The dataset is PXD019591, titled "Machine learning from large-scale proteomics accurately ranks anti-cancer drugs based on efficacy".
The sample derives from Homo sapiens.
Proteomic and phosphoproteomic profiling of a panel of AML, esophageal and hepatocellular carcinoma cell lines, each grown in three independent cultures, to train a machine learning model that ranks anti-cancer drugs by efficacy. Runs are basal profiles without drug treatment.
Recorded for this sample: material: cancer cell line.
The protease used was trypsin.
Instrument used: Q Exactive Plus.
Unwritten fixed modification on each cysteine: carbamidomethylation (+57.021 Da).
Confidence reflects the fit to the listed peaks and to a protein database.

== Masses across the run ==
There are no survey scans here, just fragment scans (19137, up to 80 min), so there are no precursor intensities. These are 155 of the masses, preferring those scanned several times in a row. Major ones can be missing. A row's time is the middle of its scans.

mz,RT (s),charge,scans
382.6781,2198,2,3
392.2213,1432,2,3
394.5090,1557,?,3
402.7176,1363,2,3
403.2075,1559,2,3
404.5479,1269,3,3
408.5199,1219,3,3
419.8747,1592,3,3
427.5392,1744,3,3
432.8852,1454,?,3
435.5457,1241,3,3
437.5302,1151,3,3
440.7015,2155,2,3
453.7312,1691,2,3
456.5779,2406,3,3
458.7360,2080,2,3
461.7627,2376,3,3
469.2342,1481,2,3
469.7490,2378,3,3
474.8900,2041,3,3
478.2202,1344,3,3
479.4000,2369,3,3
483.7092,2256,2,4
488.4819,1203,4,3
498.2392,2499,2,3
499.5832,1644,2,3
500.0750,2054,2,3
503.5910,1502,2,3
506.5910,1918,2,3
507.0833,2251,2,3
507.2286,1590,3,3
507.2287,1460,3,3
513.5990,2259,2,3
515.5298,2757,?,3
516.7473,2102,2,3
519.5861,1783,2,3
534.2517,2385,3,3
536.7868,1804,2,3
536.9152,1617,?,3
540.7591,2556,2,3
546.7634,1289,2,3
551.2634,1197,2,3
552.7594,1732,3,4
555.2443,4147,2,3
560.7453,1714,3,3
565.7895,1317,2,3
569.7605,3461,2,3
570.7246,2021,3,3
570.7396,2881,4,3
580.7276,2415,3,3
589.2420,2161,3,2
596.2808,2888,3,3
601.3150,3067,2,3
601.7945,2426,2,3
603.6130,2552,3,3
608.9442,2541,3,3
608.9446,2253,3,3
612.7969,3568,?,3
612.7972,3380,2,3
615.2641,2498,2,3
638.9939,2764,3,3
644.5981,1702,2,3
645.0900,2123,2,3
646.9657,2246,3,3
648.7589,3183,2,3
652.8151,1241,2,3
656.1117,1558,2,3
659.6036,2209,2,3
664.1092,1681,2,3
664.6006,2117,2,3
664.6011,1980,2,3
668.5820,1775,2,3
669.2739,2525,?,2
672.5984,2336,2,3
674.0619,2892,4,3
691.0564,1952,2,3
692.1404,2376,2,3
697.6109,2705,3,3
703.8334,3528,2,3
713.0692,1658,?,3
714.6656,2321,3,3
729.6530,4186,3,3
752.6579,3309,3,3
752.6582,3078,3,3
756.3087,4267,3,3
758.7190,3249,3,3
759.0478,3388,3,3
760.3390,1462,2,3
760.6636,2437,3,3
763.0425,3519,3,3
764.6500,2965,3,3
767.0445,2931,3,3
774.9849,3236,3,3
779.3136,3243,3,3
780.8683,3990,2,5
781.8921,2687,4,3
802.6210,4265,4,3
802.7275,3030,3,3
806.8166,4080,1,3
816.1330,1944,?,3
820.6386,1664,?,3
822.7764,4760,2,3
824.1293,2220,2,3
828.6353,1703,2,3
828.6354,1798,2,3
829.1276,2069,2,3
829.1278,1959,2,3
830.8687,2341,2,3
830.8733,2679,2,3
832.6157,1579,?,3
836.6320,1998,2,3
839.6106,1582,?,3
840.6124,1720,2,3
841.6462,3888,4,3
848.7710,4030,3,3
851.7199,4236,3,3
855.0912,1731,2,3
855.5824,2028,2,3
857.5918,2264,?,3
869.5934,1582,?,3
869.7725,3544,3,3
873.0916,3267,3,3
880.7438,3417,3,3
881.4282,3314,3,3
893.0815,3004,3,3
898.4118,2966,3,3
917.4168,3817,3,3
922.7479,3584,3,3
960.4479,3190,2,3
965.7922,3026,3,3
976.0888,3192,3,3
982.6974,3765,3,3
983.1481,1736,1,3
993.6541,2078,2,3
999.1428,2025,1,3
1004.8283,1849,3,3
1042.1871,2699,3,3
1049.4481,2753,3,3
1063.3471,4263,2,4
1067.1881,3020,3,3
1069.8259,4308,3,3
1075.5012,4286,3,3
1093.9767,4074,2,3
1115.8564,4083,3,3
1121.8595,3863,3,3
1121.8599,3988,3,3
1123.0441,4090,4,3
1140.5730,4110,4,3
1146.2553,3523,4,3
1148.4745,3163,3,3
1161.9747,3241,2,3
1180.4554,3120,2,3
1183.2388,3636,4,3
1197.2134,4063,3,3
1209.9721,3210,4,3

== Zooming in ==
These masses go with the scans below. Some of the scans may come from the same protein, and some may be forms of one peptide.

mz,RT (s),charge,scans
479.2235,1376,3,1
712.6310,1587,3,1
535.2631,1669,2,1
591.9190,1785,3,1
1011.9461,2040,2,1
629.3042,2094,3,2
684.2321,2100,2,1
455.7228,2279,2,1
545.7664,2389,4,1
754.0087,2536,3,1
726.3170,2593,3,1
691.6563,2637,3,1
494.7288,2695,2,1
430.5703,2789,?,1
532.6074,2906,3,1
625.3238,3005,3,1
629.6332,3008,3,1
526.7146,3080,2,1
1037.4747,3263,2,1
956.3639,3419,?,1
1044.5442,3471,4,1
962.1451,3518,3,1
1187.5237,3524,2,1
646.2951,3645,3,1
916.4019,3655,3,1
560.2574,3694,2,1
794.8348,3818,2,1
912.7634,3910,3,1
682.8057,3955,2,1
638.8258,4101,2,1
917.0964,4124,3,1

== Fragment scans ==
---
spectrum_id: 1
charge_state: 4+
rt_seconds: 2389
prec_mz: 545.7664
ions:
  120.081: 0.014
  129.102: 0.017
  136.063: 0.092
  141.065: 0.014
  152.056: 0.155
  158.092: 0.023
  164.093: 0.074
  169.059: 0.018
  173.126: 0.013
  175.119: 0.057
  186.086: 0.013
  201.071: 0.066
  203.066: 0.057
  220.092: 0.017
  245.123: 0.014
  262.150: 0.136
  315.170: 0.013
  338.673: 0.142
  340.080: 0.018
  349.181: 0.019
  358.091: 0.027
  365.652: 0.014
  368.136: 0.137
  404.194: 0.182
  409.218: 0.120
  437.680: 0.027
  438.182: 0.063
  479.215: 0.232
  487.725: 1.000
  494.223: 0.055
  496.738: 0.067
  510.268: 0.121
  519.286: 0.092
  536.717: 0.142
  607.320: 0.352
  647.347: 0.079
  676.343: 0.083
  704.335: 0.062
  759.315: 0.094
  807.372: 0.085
Sequence: HRSSISGS[Phospho]LPSSGSLQAVSSR, unlikely or HRSSISGSLPSSGS[Phospho]LQAVSSR, unlikely or HRSSISGSLPSS[Phospho]GSLQAVSSR, unlikely or HRSSISGSLPS[Phospho]SGSLQAVSSR, unlikely
Positional isomers that this scan does not fully resolve.
Peak identities (first sequence):
y1-NH3	158.092
y1	175.119
y2-NH3	245.123
y2	262.150
y6-H2O++	315.170
y3	349.181
b8-H2O++	437.680
b9-H2O++	494.223
y5	519.286
y6	647.347

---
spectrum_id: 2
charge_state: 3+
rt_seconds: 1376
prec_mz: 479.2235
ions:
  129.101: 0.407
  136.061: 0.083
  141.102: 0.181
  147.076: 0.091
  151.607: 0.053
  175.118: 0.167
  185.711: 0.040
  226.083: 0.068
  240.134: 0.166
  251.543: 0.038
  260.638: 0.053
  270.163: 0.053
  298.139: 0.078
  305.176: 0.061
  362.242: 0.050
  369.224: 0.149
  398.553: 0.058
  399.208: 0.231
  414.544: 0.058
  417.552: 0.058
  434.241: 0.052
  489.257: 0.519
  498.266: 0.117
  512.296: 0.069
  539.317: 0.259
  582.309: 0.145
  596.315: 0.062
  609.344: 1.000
Sequence: SSS[Phospho]VEEKPLSHR, probable or S[Phospho]SSVEEKPLSHR, unlikely
Positional isomers that this scan does not fully resolve.
Peak identities (first sequence):
a2	147.076
y1	175.118
y5++	305.176
y6++	369.224
y3	399.208
y8-H2O++	489.257
y8++	498.266
y4	512.296
y10-H3PO4++	582.309
y5	609.344

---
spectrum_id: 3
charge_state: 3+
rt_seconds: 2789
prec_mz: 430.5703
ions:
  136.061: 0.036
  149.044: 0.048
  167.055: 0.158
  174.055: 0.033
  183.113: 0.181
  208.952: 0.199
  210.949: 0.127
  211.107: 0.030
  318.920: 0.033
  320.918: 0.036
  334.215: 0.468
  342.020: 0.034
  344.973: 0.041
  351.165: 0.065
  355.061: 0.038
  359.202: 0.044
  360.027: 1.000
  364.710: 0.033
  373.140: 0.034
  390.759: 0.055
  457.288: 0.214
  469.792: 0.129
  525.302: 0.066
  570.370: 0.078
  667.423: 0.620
Sequence: AS[Phospho]LGTLPLGKPR, probable
Peak identities:
y6++	334.215
y7++	390.759
y4	457.288
y9++	469.792
b6-H3PO4	525.302
y5	570.370
y6	667.423

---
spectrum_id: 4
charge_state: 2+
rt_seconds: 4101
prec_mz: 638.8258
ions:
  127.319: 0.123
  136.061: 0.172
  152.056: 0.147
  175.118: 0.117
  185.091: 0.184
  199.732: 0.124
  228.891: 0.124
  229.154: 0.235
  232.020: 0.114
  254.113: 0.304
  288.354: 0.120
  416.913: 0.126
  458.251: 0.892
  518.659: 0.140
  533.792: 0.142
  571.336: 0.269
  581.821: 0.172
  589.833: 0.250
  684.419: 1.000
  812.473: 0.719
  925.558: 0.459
Sequence: SPS[Phospho]LQLLPWR, likely or S[Phospho]PSLQLLPWR, unlikely
Positional isomers that this scan does not fully resolve.
Peak identities (first sequence):
y1	175.118
b2	185.091
b3-H3PO4	254.113
y3	458.251
y4	571.336
parent-H3PO4++	589.833
y5	684.419
y6	812.473
y7	925.558

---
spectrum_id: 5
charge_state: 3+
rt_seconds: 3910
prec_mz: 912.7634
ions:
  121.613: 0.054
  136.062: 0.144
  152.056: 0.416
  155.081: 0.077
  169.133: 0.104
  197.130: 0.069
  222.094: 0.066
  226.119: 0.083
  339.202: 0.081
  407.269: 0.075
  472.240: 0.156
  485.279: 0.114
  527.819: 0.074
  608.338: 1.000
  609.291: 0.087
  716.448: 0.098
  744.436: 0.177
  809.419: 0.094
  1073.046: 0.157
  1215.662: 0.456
Sequence: EPHLNYS[Phospho]PTCLEPPVLSIHPGAID, unlikely or EPHLNY[Phospho]SPTCLEPPVLSIHPGAID, unlikely
Positional isomers that this scan does not fully resolve.
Peak identities (first sequence):
internal-PG	155.081
internal-PGA	226.119
internal-PGAI	339.202
y5	472.240
y12++	608.338
y6	609.291
y8	809.419
y12	1215.662

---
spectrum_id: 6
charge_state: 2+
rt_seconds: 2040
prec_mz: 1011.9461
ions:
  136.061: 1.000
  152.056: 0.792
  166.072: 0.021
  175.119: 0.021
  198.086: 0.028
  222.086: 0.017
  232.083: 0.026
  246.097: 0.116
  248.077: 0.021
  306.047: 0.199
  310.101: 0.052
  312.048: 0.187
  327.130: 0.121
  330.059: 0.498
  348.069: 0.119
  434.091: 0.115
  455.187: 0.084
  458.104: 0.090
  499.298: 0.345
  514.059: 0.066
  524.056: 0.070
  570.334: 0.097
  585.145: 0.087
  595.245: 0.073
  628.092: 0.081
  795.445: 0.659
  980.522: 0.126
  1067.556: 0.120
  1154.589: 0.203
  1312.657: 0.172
Sequence: S[Phospho]QEQSASASSGQPQAPLNR, confident
Peak identities:
y1	175.119
b2-H3PO4	198.086
b3-H3PO4	327.130
b4-H3PO4	455.187
y4	499.298
y5	570.334
y7	795.445
y9	980.522
y10	1067.556
y11	1154.589
y13	1312.657

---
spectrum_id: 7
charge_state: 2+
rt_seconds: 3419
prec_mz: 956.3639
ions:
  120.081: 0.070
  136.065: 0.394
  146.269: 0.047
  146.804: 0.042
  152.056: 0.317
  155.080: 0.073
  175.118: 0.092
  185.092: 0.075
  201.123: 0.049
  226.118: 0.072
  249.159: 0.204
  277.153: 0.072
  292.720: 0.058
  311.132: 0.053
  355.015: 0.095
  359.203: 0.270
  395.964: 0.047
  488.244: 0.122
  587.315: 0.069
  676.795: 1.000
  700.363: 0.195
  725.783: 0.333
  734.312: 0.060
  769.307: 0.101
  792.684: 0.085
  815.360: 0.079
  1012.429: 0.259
Sequence: YLSPGWGS[Phospho]AS[Phospho]EEEPSR, possible or YLS[Phospho]PGWGSAS[Phospho]EEEPSR, unlikely or YLS[Phospho]PGWGS[Phospho]ASEEEPSR, unlikely
Positional isomers that this scan does not fully resolve.
Peak identities (first sequence):
y1	175.118
a2	249.159
b2	277.153
y3	359.203
y4	488.244
y13-H3PO4++	725.783
y14-H3PO4++	769.307
y7-H3PO4	815.360

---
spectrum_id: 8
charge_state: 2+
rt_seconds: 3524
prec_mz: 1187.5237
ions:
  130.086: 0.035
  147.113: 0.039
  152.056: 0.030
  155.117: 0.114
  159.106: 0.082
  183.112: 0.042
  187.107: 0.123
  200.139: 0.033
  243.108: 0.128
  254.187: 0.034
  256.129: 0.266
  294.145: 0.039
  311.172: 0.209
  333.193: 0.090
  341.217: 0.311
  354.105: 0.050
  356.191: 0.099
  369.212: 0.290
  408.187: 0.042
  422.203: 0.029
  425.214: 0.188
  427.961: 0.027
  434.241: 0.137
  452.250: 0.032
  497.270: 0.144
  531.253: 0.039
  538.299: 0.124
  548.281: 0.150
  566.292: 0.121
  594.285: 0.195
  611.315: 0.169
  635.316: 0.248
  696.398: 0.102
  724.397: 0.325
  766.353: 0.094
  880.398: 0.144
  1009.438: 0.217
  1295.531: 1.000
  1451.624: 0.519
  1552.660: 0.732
Sequence: SVS[Phospho]IQNITGVGNDENMSNTWK, confident
Peak identities:
y1-NH3	130.086
y1	147.113
b2	187.107
internal-QN	243.108
b3-H3PO4	256.129
y2	333.193
b3	354.105
internal-IQN	356.191
b4-H3PO4	369.212
y3	434.241
b5-H3PO4	497.270
y4-NH3	531.253
y4	548.281
b6-H3PO4	611.315
y5	635.316
b7-H3PO4	724.397
y6	766.353
y7	880.398
y8	1009.438
y11	1295.531
y13	1451.624
y14	1552.660

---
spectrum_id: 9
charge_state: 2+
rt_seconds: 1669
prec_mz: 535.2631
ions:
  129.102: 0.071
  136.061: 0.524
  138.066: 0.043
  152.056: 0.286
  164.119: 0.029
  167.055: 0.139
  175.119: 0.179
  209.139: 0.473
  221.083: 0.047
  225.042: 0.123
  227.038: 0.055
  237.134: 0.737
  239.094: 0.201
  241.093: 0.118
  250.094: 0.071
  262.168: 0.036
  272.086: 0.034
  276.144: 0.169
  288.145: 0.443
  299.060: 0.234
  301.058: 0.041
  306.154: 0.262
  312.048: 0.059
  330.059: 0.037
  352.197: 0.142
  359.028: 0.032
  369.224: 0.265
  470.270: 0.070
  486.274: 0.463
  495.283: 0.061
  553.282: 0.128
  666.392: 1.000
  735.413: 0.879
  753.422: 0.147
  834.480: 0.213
Sequence: HVS[Phospho]PVTPPR, confident
Peak identities:
y1	175.119
a2	209.139
b2	237.134
b3-H3PO4	306.154
y3-NH3	352.197
y3	369.224
y4	470.270
parent-H3PO4++	486.274
y6	666.392
y7-H3PO4	735.413
y8-H3PO4	834.480

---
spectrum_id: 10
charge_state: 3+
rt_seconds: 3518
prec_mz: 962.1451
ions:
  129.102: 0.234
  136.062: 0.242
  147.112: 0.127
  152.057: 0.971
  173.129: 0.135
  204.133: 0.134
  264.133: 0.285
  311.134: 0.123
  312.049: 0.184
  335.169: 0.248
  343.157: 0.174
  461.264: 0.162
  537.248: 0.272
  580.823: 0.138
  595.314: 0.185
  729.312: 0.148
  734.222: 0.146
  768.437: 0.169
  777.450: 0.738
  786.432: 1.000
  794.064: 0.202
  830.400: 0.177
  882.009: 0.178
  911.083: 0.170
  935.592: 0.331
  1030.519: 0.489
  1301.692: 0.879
Sequence: KKYDLES[Phospho]ASAILPSSAIEDPDLGSLGK, unlikely or KKYDLESAS[Phospho]AILPSSAIEDPDLGSLGK, unlikely or KKYDLESASAILPS[Phospho]SAIEDPDLGSLGK, unlikely or KKYDLESASAILPSS[Phospho]AIEDPDLGSLGK, unlikely
Positional isomers that this scan does not fully resolve.
Peak identities (first sequence):
b2++	129.102
y1	147.112
y2	204.133
internal-PSSA	343.157
y5	461.264
y8	786.432
b12-H3PO4	1301.692

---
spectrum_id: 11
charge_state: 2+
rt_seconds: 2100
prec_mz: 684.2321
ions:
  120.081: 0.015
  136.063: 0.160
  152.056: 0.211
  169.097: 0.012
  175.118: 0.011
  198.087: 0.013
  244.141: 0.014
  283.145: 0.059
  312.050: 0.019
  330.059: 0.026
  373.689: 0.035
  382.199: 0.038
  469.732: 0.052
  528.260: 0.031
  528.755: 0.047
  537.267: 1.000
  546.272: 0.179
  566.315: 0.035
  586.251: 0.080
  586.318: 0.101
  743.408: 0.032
Sequence: unassigned

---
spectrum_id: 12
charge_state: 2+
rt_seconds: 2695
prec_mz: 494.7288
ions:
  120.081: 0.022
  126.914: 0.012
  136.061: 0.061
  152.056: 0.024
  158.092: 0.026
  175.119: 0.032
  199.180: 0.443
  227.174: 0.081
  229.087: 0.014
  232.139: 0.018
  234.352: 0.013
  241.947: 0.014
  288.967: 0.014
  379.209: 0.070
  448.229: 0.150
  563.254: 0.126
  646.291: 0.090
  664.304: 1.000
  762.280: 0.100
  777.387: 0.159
Sequence: IITDS[Phospho]FGR, confident
Peak identities:
Imm-F	120.081
y1-NH3	158.092
y1	175.119
a2	199.180
b2	227.174
y2	232.139
y3	379.209
y4-H3PO4	448.229
y5-H3PO4	563.254
y6-H3PO4	664.304
y6	762.280
y7-H3PO4	777.387

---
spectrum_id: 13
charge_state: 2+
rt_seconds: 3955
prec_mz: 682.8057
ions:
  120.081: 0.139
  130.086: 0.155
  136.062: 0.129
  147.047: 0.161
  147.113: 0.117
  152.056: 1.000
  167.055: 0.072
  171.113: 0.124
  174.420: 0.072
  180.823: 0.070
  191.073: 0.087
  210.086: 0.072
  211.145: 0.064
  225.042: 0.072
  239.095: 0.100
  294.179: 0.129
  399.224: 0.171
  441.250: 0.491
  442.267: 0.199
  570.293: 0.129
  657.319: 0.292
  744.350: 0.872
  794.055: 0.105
Sequence: not identified

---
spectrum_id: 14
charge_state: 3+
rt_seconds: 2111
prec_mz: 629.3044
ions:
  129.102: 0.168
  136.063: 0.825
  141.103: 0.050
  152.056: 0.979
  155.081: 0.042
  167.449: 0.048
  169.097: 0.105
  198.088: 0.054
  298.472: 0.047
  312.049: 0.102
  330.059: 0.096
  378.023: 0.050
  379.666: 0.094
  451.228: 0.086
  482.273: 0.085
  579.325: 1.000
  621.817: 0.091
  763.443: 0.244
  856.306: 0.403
Sequence: RGS[Phospho]M[Oxidation]EQAPAVALPPTHK, probable
Peak identities:
y1-H2O	129.102
b7-H3PO4++	379.666
y4	482.273
y5	579.325
y7	763.443
b7	856.306

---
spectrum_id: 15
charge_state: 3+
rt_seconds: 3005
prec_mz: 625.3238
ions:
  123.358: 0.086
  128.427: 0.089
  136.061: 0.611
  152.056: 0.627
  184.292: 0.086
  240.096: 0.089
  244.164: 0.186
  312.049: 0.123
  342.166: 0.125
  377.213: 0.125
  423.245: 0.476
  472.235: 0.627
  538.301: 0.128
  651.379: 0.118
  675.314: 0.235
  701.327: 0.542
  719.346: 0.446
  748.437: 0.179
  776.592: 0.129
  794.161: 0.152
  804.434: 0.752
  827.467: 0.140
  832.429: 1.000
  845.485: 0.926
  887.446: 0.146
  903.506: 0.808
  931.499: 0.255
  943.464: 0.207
Sequence: NRPYTSLVPPLS[Phospho]PQPK, probable
Peak identities:
y2	244.164
y8-H3PO4++	423.245
y8++	472.235
y5-H3PO4	538.301
y6-H3PO4	651.379
b6	719.346
y7-H3PO4	748.437
a7	804.434
b7	832.429
y8-H3PO4	845.485
a8	903.506
b8	931.499
y8	943.464

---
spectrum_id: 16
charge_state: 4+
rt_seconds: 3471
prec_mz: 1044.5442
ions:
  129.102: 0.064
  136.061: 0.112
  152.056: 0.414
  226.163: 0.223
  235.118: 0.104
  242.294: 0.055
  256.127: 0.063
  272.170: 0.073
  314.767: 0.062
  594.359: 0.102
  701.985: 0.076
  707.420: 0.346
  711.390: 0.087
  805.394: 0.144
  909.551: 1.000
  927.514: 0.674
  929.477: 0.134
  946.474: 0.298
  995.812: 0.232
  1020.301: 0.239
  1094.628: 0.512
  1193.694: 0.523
Sequence: KPGTPLPPPATS[Phospho]PSSPRPLS[Phospho]PVPHVNNVVNAPLSINIPR, unlikely or KPGTPLPPPATS[Phospho]PSS[Phospho]PRPLSPVPHVNNVVNAPLSINIPR, unlikely or KPGTPLPPPATSPSS[Phospho]PRPLS[Phospho]PVPHVNNVVNAPLSINIPR, unlikely
Positional isomers that this scan does not fully resolve.
Peak identities (first sequence):
internal-PH	235.118
internal-PGT	256.127
y2	272.170
b6	594.359
y8	909.551
y17++	927.514
y10	1094.628
y11	1193.694

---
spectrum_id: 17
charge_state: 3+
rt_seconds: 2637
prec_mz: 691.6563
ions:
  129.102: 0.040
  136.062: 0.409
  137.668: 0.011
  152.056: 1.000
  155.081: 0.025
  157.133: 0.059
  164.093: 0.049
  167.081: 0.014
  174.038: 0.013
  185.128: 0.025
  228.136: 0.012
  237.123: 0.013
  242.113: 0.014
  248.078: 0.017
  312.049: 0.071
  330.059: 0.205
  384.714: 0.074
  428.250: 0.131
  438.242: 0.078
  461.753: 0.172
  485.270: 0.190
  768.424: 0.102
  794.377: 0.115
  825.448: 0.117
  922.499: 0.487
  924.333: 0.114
Sequence: ALSGTS[Phospho]PDDVQPGPSVGPPSK, likely or ALS[Phospho]GTSPDDVQPGPSVGPPSK, unlikely or ALSGT[Phospho]SPDDVQPGPSVGPPSK, unlikely
Positional isomers that this scan does not fully resolve.
Peak identities (first sequence):
y1-H2O	129.102
internal-PG	155.081
a2	157.133
b2	185.128
internal-VQ	228.136
internal-GPS	242.113
y8++	384.714
y4	428.250
y10++	461.753
y5	485.270
y8	768.424
y9	825.448
y10	922.499
b9	924.333

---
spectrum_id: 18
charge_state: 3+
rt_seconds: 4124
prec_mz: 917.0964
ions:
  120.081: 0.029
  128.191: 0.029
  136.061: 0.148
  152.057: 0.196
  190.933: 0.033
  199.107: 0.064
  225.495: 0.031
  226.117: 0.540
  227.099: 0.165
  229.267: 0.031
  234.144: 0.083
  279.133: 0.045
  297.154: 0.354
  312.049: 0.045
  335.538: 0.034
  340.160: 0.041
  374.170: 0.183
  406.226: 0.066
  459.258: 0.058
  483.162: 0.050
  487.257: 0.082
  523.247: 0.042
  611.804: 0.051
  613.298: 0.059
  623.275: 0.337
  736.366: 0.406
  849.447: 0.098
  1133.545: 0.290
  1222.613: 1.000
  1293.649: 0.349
Sequence: TPS[Phospho]YSISSTLNPQAPEFILGCTASK, unlikely or TPSYS[Phospho]ISSTLNPQAPEFILGCTASK, unlikely or TPSYSIS[Phospho]STLNPQAPEFILGCTASK, unlikely or TPSYSISS[Phospho]TLNPQAPEFILGCTASK, unlikely
Positional isomers that this scan does not fully resolve.
Peak identities (first sequence):
Imm-F	120.081
b2	199.107
internal-PQ	226.117
y2	234.144
internal-PQA	297.154
internal-NPQ	340.160
internal-PEF	374.170
y4	406.226
internal-PEFI	487.257
internal-PQAPE	523.247
y11++	611.804
y6	623.275
y7	736.366
y8	849.447
b11-H3PO4	1133.545
y11	1222.613
y12	1293.649

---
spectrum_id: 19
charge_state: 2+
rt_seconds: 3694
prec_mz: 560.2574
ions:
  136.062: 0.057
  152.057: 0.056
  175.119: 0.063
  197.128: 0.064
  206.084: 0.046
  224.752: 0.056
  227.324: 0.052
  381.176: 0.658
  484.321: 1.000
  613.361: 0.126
Sequence: [Gln->pyro-Glu]-QDS[Phospho]LEPVLR, probable
Peak identities:
y1	175.119
internal-PV	197.128
y4	484.321
y5	613.361

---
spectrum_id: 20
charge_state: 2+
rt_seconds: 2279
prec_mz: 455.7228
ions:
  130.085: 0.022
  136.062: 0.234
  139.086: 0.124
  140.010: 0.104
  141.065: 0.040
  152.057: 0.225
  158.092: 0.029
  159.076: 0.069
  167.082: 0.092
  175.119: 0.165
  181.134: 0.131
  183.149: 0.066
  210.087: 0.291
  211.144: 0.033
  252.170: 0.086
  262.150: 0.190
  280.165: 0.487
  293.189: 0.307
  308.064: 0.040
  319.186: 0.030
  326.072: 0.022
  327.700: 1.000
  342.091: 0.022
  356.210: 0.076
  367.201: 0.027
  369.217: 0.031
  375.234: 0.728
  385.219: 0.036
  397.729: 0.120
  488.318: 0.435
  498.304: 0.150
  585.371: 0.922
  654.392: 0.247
Sequence: GTS[Phospho]PLLSR, confident
Peak identities:
b2-H2O	141.065
y1-NH3	158.092
b2	159.076
y1	175.119
internal-PL-CO	183.149
internal-PL	211.144
y2	262.150
y5++	293.189
b3-H2O	308.064
b3	326.072
y6-H3PO4++	327.700
y3	375.234
y4	488.318
y5	585.371
y6-H3PO4	654.392

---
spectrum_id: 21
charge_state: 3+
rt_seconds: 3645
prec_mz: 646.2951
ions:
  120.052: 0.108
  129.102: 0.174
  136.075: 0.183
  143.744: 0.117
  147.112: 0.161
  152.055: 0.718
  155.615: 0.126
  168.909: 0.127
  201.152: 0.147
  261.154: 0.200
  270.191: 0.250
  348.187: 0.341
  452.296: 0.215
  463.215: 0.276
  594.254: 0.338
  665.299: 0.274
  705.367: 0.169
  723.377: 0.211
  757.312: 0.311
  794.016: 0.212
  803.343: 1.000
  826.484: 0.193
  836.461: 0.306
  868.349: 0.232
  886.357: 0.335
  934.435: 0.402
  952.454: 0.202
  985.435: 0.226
Sequence: RLS[Phospho]LDSSLVEYMDSNK, confident
Peak identities:
y1-H2O	129.102
Imm-Y	136.075
y1	147.112
y2	261.154
b2	270.191
y3	348.187
b4-H3PO4	452.296
y4	463.215
y5	594.254
b5	665.299
y6	757.312
y7-H2O	868.349
y7	886.357
b8-H2O	934.435
b8	952.454
y8	985.435

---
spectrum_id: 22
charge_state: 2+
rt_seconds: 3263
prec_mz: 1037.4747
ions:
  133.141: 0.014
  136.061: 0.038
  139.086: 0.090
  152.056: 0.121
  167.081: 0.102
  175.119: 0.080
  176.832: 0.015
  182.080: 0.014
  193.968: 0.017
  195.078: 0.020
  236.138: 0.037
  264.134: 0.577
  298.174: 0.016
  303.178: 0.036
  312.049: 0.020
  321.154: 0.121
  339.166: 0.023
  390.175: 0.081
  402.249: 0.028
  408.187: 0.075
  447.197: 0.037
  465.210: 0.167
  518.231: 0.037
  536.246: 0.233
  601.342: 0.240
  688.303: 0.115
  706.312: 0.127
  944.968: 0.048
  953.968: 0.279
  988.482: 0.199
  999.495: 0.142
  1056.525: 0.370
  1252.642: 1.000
Sequence: S[Phospho]PPGSGASTPVGPWDQAVQR, unlikely or SPPGS[Phospho]GASTPVGPWDQAVQR, unlikely or SPPGSGAS[Phospho]TPVGPWDQAVQR, unlikely or SPPGSGAST[Phospho]PVGPWDQAVQR, unlikely
Positional isomers that this scan does not fully resolve.
Peak identities (first sequence):
b2-H3PO4	167.081
y1	175.119
b3-H3PO4	264.134
internal-TPV	298.174
y2	303.178
b4-H3PO4	321.154
internal-PPGS	339.166
y3	402.249
b5-H3PO4	408.187
b6-H3PO4	465.210
b7-H3PO4	536.246
y5	601.342
y19-H2O++	944.968
y19++	953.968
parent-H3PO4++	988.482
y8	999.495
y9	1056.525
y11	1252.642

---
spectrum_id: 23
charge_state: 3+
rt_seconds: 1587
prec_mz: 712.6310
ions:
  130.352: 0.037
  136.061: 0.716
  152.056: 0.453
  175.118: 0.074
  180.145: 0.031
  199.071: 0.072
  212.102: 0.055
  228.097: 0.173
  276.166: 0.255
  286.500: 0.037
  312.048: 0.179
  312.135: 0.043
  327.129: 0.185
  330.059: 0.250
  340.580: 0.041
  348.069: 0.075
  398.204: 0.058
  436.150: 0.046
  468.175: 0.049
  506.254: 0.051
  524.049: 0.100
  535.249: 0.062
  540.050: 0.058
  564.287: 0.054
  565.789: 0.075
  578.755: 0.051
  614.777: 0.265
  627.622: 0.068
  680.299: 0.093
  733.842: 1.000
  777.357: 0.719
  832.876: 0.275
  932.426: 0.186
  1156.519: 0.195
Sequence: SAS[Phospho]EQSPNVSHSAHMTETR, possible or S[Phospho]ASEQSPNVSHSAHMTETR, possible
Positional isomers that this scan does not fully resolve.
Peak identities (first sequence):
y1	175.118
internal-PN	212.102
b3-H3PO4	228.097
y2	276.166
internal-SPNV	398.204
y4	506.254
y9++	535.249
y10++	578.755
y13++	733.842
y14++	777.357
y15-NH3++	832.876
y8	932.426
y10	1156.519

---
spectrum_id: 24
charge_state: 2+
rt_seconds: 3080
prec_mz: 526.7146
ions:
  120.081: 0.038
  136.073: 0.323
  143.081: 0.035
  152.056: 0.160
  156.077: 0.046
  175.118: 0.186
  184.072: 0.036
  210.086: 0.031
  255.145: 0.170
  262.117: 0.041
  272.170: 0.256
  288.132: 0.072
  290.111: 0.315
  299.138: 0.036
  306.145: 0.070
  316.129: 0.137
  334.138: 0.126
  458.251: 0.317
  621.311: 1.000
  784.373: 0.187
Sequence: S[Phospho]TYYWPR, likely or ST[Phospho]YYWPR, unlikely
Positional isomers that this scan does not fully resolve.
Peak identities (first sequence):
Imm-Y	136.073
y1	175.118
y2-NH3	255.145
y2	272.170
b3-H3PO4	334.138
y3	458.251
y4	621.311
y5	784.373

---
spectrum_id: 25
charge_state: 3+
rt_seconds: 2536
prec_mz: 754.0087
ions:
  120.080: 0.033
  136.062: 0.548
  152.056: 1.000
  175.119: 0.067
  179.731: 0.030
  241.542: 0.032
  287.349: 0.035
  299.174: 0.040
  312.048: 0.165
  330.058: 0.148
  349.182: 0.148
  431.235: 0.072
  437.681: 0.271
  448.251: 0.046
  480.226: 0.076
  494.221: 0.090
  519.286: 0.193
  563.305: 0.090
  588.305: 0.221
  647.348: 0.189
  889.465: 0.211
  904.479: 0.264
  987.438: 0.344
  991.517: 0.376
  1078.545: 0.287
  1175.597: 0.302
Sequence: HRSS[Phospho]IS[Phospho]GSLPSSGSLQAVSSR, unlikely or HRS[Phospho]SIS[Phospho]GSLPSSGSLQAVSSR, unlikely or HRS[Phospho]SISGS[Phospho]LPSSGSLQAVSSR, unlikely or HRSS[Phospho]ISGS[Phospho]LPSSGSLQAVSSR, unlikely
Positional isomers that this scan does not fully resolve.
Peak identities (first sequence):
y1	175.119
y3	349.182
b8-H3PO4++	437.681
y4	448.251
b9-H3PO4++	494.221
y5	519.286
b5-H3PO4	563.305
y12++	588.305
y6	647.348
y9	904.479
b9-H3PO4	987.438
y10	991.517
y11	1078.545
y12	1175.597

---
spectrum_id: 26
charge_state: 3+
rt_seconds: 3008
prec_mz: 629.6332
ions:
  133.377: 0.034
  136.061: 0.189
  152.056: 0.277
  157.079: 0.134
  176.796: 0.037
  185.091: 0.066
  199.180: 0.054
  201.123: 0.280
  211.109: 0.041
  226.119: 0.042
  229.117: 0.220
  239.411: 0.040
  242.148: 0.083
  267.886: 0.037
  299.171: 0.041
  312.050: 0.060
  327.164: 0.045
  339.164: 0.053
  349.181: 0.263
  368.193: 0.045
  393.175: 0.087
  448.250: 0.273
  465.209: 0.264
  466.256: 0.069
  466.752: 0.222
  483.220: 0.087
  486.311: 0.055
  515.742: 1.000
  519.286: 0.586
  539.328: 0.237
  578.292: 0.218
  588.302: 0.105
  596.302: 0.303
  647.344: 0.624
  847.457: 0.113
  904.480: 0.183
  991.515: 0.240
Sequence: S[Phospho]SISGSLPSSGSLQAVSSR, unlikely or SSIS[Phospho]GSLPSSGSLQAVSSR, unlikely or SS[Phospho]ISGSLPSSGSLQAVSSR, unlikely or SSISGS[Phospho]LPSSGSLQAVSSR, unlikely
Positional isomers that this scan does not fully resolve.
Peak identities (first sequence):
internal-QAV	299.171
y3	349.181
y4	448.250
y5	519.286
y12++	588.302
y6	647.344
y8	847.457
y9	904.480
y10	991.515

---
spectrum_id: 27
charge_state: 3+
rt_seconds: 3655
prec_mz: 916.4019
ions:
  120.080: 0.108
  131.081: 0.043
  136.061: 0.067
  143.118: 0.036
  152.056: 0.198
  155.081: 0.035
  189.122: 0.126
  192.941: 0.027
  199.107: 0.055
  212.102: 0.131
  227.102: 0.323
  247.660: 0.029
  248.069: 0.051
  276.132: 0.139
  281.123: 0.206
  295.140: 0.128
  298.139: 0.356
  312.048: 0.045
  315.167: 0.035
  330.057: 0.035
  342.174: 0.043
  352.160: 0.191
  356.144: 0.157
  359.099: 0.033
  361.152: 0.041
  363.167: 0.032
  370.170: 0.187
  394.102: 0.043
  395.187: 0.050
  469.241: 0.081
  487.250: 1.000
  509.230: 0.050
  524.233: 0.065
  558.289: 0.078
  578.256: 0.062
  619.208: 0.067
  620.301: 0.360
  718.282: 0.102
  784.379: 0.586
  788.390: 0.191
Sequence: FQSCLSPEEPAPES[Phospho]PQVPEAPGGSAV, possible or FQSCLS[Phospho]PEEPAPESPQVPEAPGGSAV, unlikely
Positional isomers that this scan does not fully resolve.
Peak identities (first sequence):
Imm-F	120.080
y2	189.122
internal-PGG	212.102
b2	276.132
internal-EPA	298.139
y4-H2O	315.167
internal-PEE	356.144
internal-SCL	361.152
b3	363.167
internal-PGGSA	370.170
internal-PES[Phospho]	394.102
y6-H2O	469.241
y6	487.250
internal-PEAPGG	509.230
internal-PEEPA	524.233
y7	558.289
internal-PES[Phospho]PQ	619.208
internal-PES[Phospho]PQV	718.282
y9	784.379

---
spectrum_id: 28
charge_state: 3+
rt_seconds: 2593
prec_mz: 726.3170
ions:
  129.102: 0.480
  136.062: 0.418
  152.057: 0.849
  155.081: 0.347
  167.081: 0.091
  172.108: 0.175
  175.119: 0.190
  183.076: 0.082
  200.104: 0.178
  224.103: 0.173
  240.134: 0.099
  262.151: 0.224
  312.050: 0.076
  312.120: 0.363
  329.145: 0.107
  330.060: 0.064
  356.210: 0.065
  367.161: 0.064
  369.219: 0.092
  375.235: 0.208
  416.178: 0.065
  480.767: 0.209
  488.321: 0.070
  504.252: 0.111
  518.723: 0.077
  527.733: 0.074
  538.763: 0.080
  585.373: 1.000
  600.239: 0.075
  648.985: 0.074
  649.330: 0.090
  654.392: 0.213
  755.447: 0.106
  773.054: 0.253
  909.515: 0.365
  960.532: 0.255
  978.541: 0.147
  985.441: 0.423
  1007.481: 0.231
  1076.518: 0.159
Relative to scan 20, the neutral mass is about 1266.50 Da heavier. Shared peaks include that scan's y1, y2, y3, y4 and y5.
Sequence: QAEMGTQEKS[Phospho]PGTS[Phospho]PLLSR, probable
Peak identities:
internal-PG	155.081
a2	172.108
y1	175.119
b2-NH3	183.076
b2	200.104
y2	262.151
b3-NH3	312.120
b3	329.145
y3	375.235
internal-GTQE	416.178
y4	488.321
y9++	504.252
y10-H3PO4++	538.763
y5	585.373
b6-H2O	600.239
y6-H3PO4	654.392
y7-H3PO4	755.447
y9-H3PO4	909.515
b9-H2O	985.441
y9	1007.481
y10-H3PO4	1076.518

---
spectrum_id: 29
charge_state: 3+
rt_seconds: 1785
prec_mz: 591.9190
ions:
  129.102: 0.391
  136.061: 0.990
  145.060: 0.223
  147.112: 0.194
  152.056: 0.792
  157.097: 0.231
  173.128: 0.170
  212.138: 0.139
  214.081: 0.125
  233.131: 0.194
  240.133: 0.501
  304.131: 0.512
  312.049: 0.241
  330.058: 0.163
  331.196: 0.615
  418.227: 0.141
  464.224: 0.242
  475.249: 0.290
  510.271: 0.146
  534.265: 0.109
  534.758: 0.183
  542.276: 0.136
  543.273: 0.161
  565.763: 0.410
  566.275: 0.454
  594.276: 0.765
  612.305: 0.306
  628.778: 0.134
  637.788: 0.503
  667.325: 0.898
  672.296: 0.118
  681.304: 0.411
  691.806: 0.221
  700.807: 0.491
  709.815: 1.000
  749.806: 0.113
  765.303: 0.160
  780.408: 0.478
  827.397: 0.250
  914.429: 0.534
Sequence: GSLGSSGS[Phospho]FSSQHGSPSK, probable
Peak identities:
y1-H2O	129.102
b2	145.060
y1	147.112
y3-H2O++	157.097
b3-H2O	240.133
y3	331.196
y4	418.227
y5	475.249
y11-H3PO4++	565.763
y12-H3PO4++	594.276
y6	612.305
y13-H3PO4++	637.788
y14-H3PO4++	681.304
y15-H3PO4++	709.815
y8	827.397
y9	914.429

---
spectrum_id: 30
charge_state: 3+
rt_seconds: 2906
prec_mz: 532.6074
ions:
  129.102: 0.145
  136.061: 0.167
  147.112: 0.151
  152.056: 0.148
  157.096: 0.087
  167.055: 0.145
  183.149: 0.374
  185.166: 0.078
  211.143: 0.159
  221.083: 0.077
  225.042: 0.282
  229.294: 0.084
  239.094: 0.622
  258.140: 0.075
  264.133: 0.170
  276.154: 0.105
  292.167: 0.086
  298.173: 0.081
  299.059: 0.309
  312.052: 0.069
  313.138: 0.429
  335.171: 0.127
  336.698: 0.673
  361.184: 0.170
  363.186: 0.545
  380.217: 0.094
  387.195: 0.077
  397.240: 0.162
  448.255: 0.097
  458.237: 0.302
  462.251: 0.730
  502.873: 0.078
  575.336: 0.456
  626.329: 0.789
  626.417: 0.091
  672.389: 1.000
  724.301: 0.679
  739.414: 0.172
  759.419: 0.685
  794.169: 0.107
Sequence: KYS[Phospho]PPAISPLVSEK, confident
Peak identities:
y1-H2O	129.102
y1	147.112
internal-PL-CO	183.149
internal-PL	211.143
y2-H2O	258.140
y2	276.154
b2	292.167
internal-ISP	298.173
y6++	336.698
b3-H3PO4	361.184
y3	363.186
y7++	380.217
internal-SPLV	397.240
b4-H3PO4	458.237
y4	462.251
y5	575.336
b6-H3PO4	626.329
y6	672.389
b6	724.301
b7-H3PO4	739.414
y7	759.419

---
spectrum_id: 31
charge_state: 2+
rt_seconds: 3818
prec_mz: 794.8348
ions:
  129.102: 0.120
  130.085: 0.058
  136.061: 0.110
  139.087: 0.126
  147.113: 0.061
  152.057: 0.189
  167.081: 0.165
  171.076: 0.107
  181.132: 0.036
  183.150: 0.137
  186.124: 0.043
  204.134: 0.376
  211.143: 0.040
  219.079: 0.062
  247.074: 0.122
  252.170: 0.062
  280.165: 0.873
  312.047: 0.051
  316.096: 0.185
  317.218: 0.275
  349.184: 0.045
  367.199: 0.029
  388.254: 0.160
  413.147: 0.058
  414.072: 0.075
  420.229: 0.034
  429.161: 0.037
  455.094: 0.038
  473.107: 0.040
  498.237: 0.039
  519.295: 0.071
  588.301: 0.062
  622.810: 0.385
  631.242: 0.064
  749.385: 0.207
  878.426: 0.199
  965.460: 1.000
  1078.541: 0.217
Sequence: DMS[Phospho]PLSETEMALGK, confident
Peak identities:
y1-H2O	129.102
y1-NH3	130.085
y1	147.113
internal-PL-CO	183.150
y2-H2O	186.124
y2	204.134
internal-PL	211.143
a2	219.079
b2	247.074
b3-H3PO4	316.096
y3	317.218
y4	388.254
b4-H3PO4	413.147
b3	414.072
y5	519.295
y11++	588.301
y12-H3PO4++	622.810
y7	749.385
y8	878.426
y9	965.460
y10	1078.541

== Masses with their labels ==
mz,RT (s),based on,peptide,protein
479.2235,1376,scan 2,SSS[Phospho]VEEKPLSHR (site uncertain),PPP2R3A
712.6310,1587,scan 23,SAS[Phospho]EQSPNVSHSAHMTETR (site uncertain),HIVEP3
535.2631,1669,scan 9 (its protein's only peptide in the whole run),HVS[Phospho]PVTPPR,ADAM9 (rests on one peptide)
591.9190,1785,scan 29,GSLGSSGS[Phospho]FSSQHGSPSK,NCKAP5
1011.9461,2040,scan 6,S[Phospho]QEQSASASSGQPQAPLNR,FKBP15
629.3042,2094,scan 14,RGS[Phospho]M[Oxidation]EQAPAVALPPTHK,PPP1R13L
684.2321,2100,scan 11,unknown,-
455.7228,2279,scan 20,GTS[Phospho]PLLSR,LARP6
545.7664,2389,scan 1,HRSSISGS[Phospho]LPSSGSLQAVSSR (only a guess),"RAB11FIP5, if the peptide is right"
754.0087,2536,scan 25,HRSS[Phospho]IS[Phospho]GSLPSSGSLQAVSSR (site uncertain),RAB11FIP5
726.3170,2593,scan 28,QAEMGTQEKS[Phospho]PGTS[Phospho]PLLSR,LARP6
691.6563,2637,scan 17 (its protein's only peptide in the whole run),ALSGTS[Phospho]PDDVQPGPSVGPPSK (site uncertain),NOSIP (rests on one peptide)
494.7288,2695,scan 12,IITDS[Phospho]FGR,CCM2 (or a close relative)
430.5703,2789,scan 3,AS[Phospho]LGTLPLGKPR,TRIO
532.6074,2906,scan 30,KYS[Phospho]PPAISPLVSEK,USP10
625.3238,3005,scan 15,NRPYTSLVPPLS[Phospho]PQPK,RAPH1
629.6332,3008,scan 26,S[Phospho]SISGSLPSSGSLQAVSSR (site uncertain),RAB11FIP5
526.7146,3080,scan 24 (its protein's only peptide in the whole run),S[Phospho]TYYWPR (site uncertain),GAGE12G (or a close relative) (rests on one peptide)
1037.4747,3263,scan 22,S[Phospho]PPGSGASTPVGPWDQAVQR (site uncertain),SSH3
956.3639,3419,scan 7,YLSPGWGS[Phospho]AS[Phospho]EEEPSR (site uncertain),LARP6
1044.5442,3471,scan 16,KPGTPLPPPATS[Phospho]PSSPRPLS[Phospho]PVPHVNNVVNAPLSINIPR (only a guess),"PPP2R3A, if the peptide is right"
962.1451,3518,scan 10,KKYDLES[Phospho]ASAILPSSAIEDPDLGSLGK (site uncertain),RAB11FIP5
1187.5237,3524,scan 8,SVS[Phospho]IQNITGVGNDENMSNTWK,AKAP13
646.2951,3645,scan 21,RLS[Phospho]LDSSLVEYMDSNK,NCKAP5
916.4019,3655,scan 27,FQSCLSPEEPAPES[Phospho]PQVPEAPGGSAV (uncertain),"TSC22D3 (or a close relative), if the peptide is right"
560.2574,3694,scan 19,[Gln->pyro-Glu]-QDS[Phospho]LEPVLR,TSC22D3
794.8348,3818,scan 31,DMS[Phospho]PLSETEMALGK,MAP4
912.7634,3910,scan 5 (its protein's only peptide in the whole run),EPHLNYS[Phospho]PTCLEPPVLSIHPGAID (only a guess),"IGSF3, if the peptide is right (rests on one peptide)"
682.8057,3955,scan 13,unknown,-
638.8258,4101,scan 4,SPS[Phospho]LQLLPWR (site uncertain),PPP1R13L
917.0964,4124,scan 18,TPS[Phospho]YSISSTLNPQAPEFILGCTASK (only a guess),"USP10, if the peptide is right"

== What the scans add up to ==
- Scans 4 and 14: 2 peptides of RelA-associated inhibitor (PPP1R13L, Q8WUF5). These scans cover residues 280-289 and 524-540 of its 828 residues.
- Scans 7, 20 and 28: 3 peptides of La-related protein 6 (LARP6, Q9BRS8). These scans cover residues 49-64 and 438-456 of its 491 residues.
- Scans 10, 25 and 26: 3 peptides of Rab11 family-interacting protein 5 (RAB11FIP5, Q9BXF6). These scans cover residues 201-227 and 354-374 of its 653 residues. Scan 1 may belong here too.
- Scans 21 and 29: 2 peptides of Nck-associated protein 5 (NCKAP5, O14513). These scans cover residues 15-30 and 1350-1367 of its 1909 residues.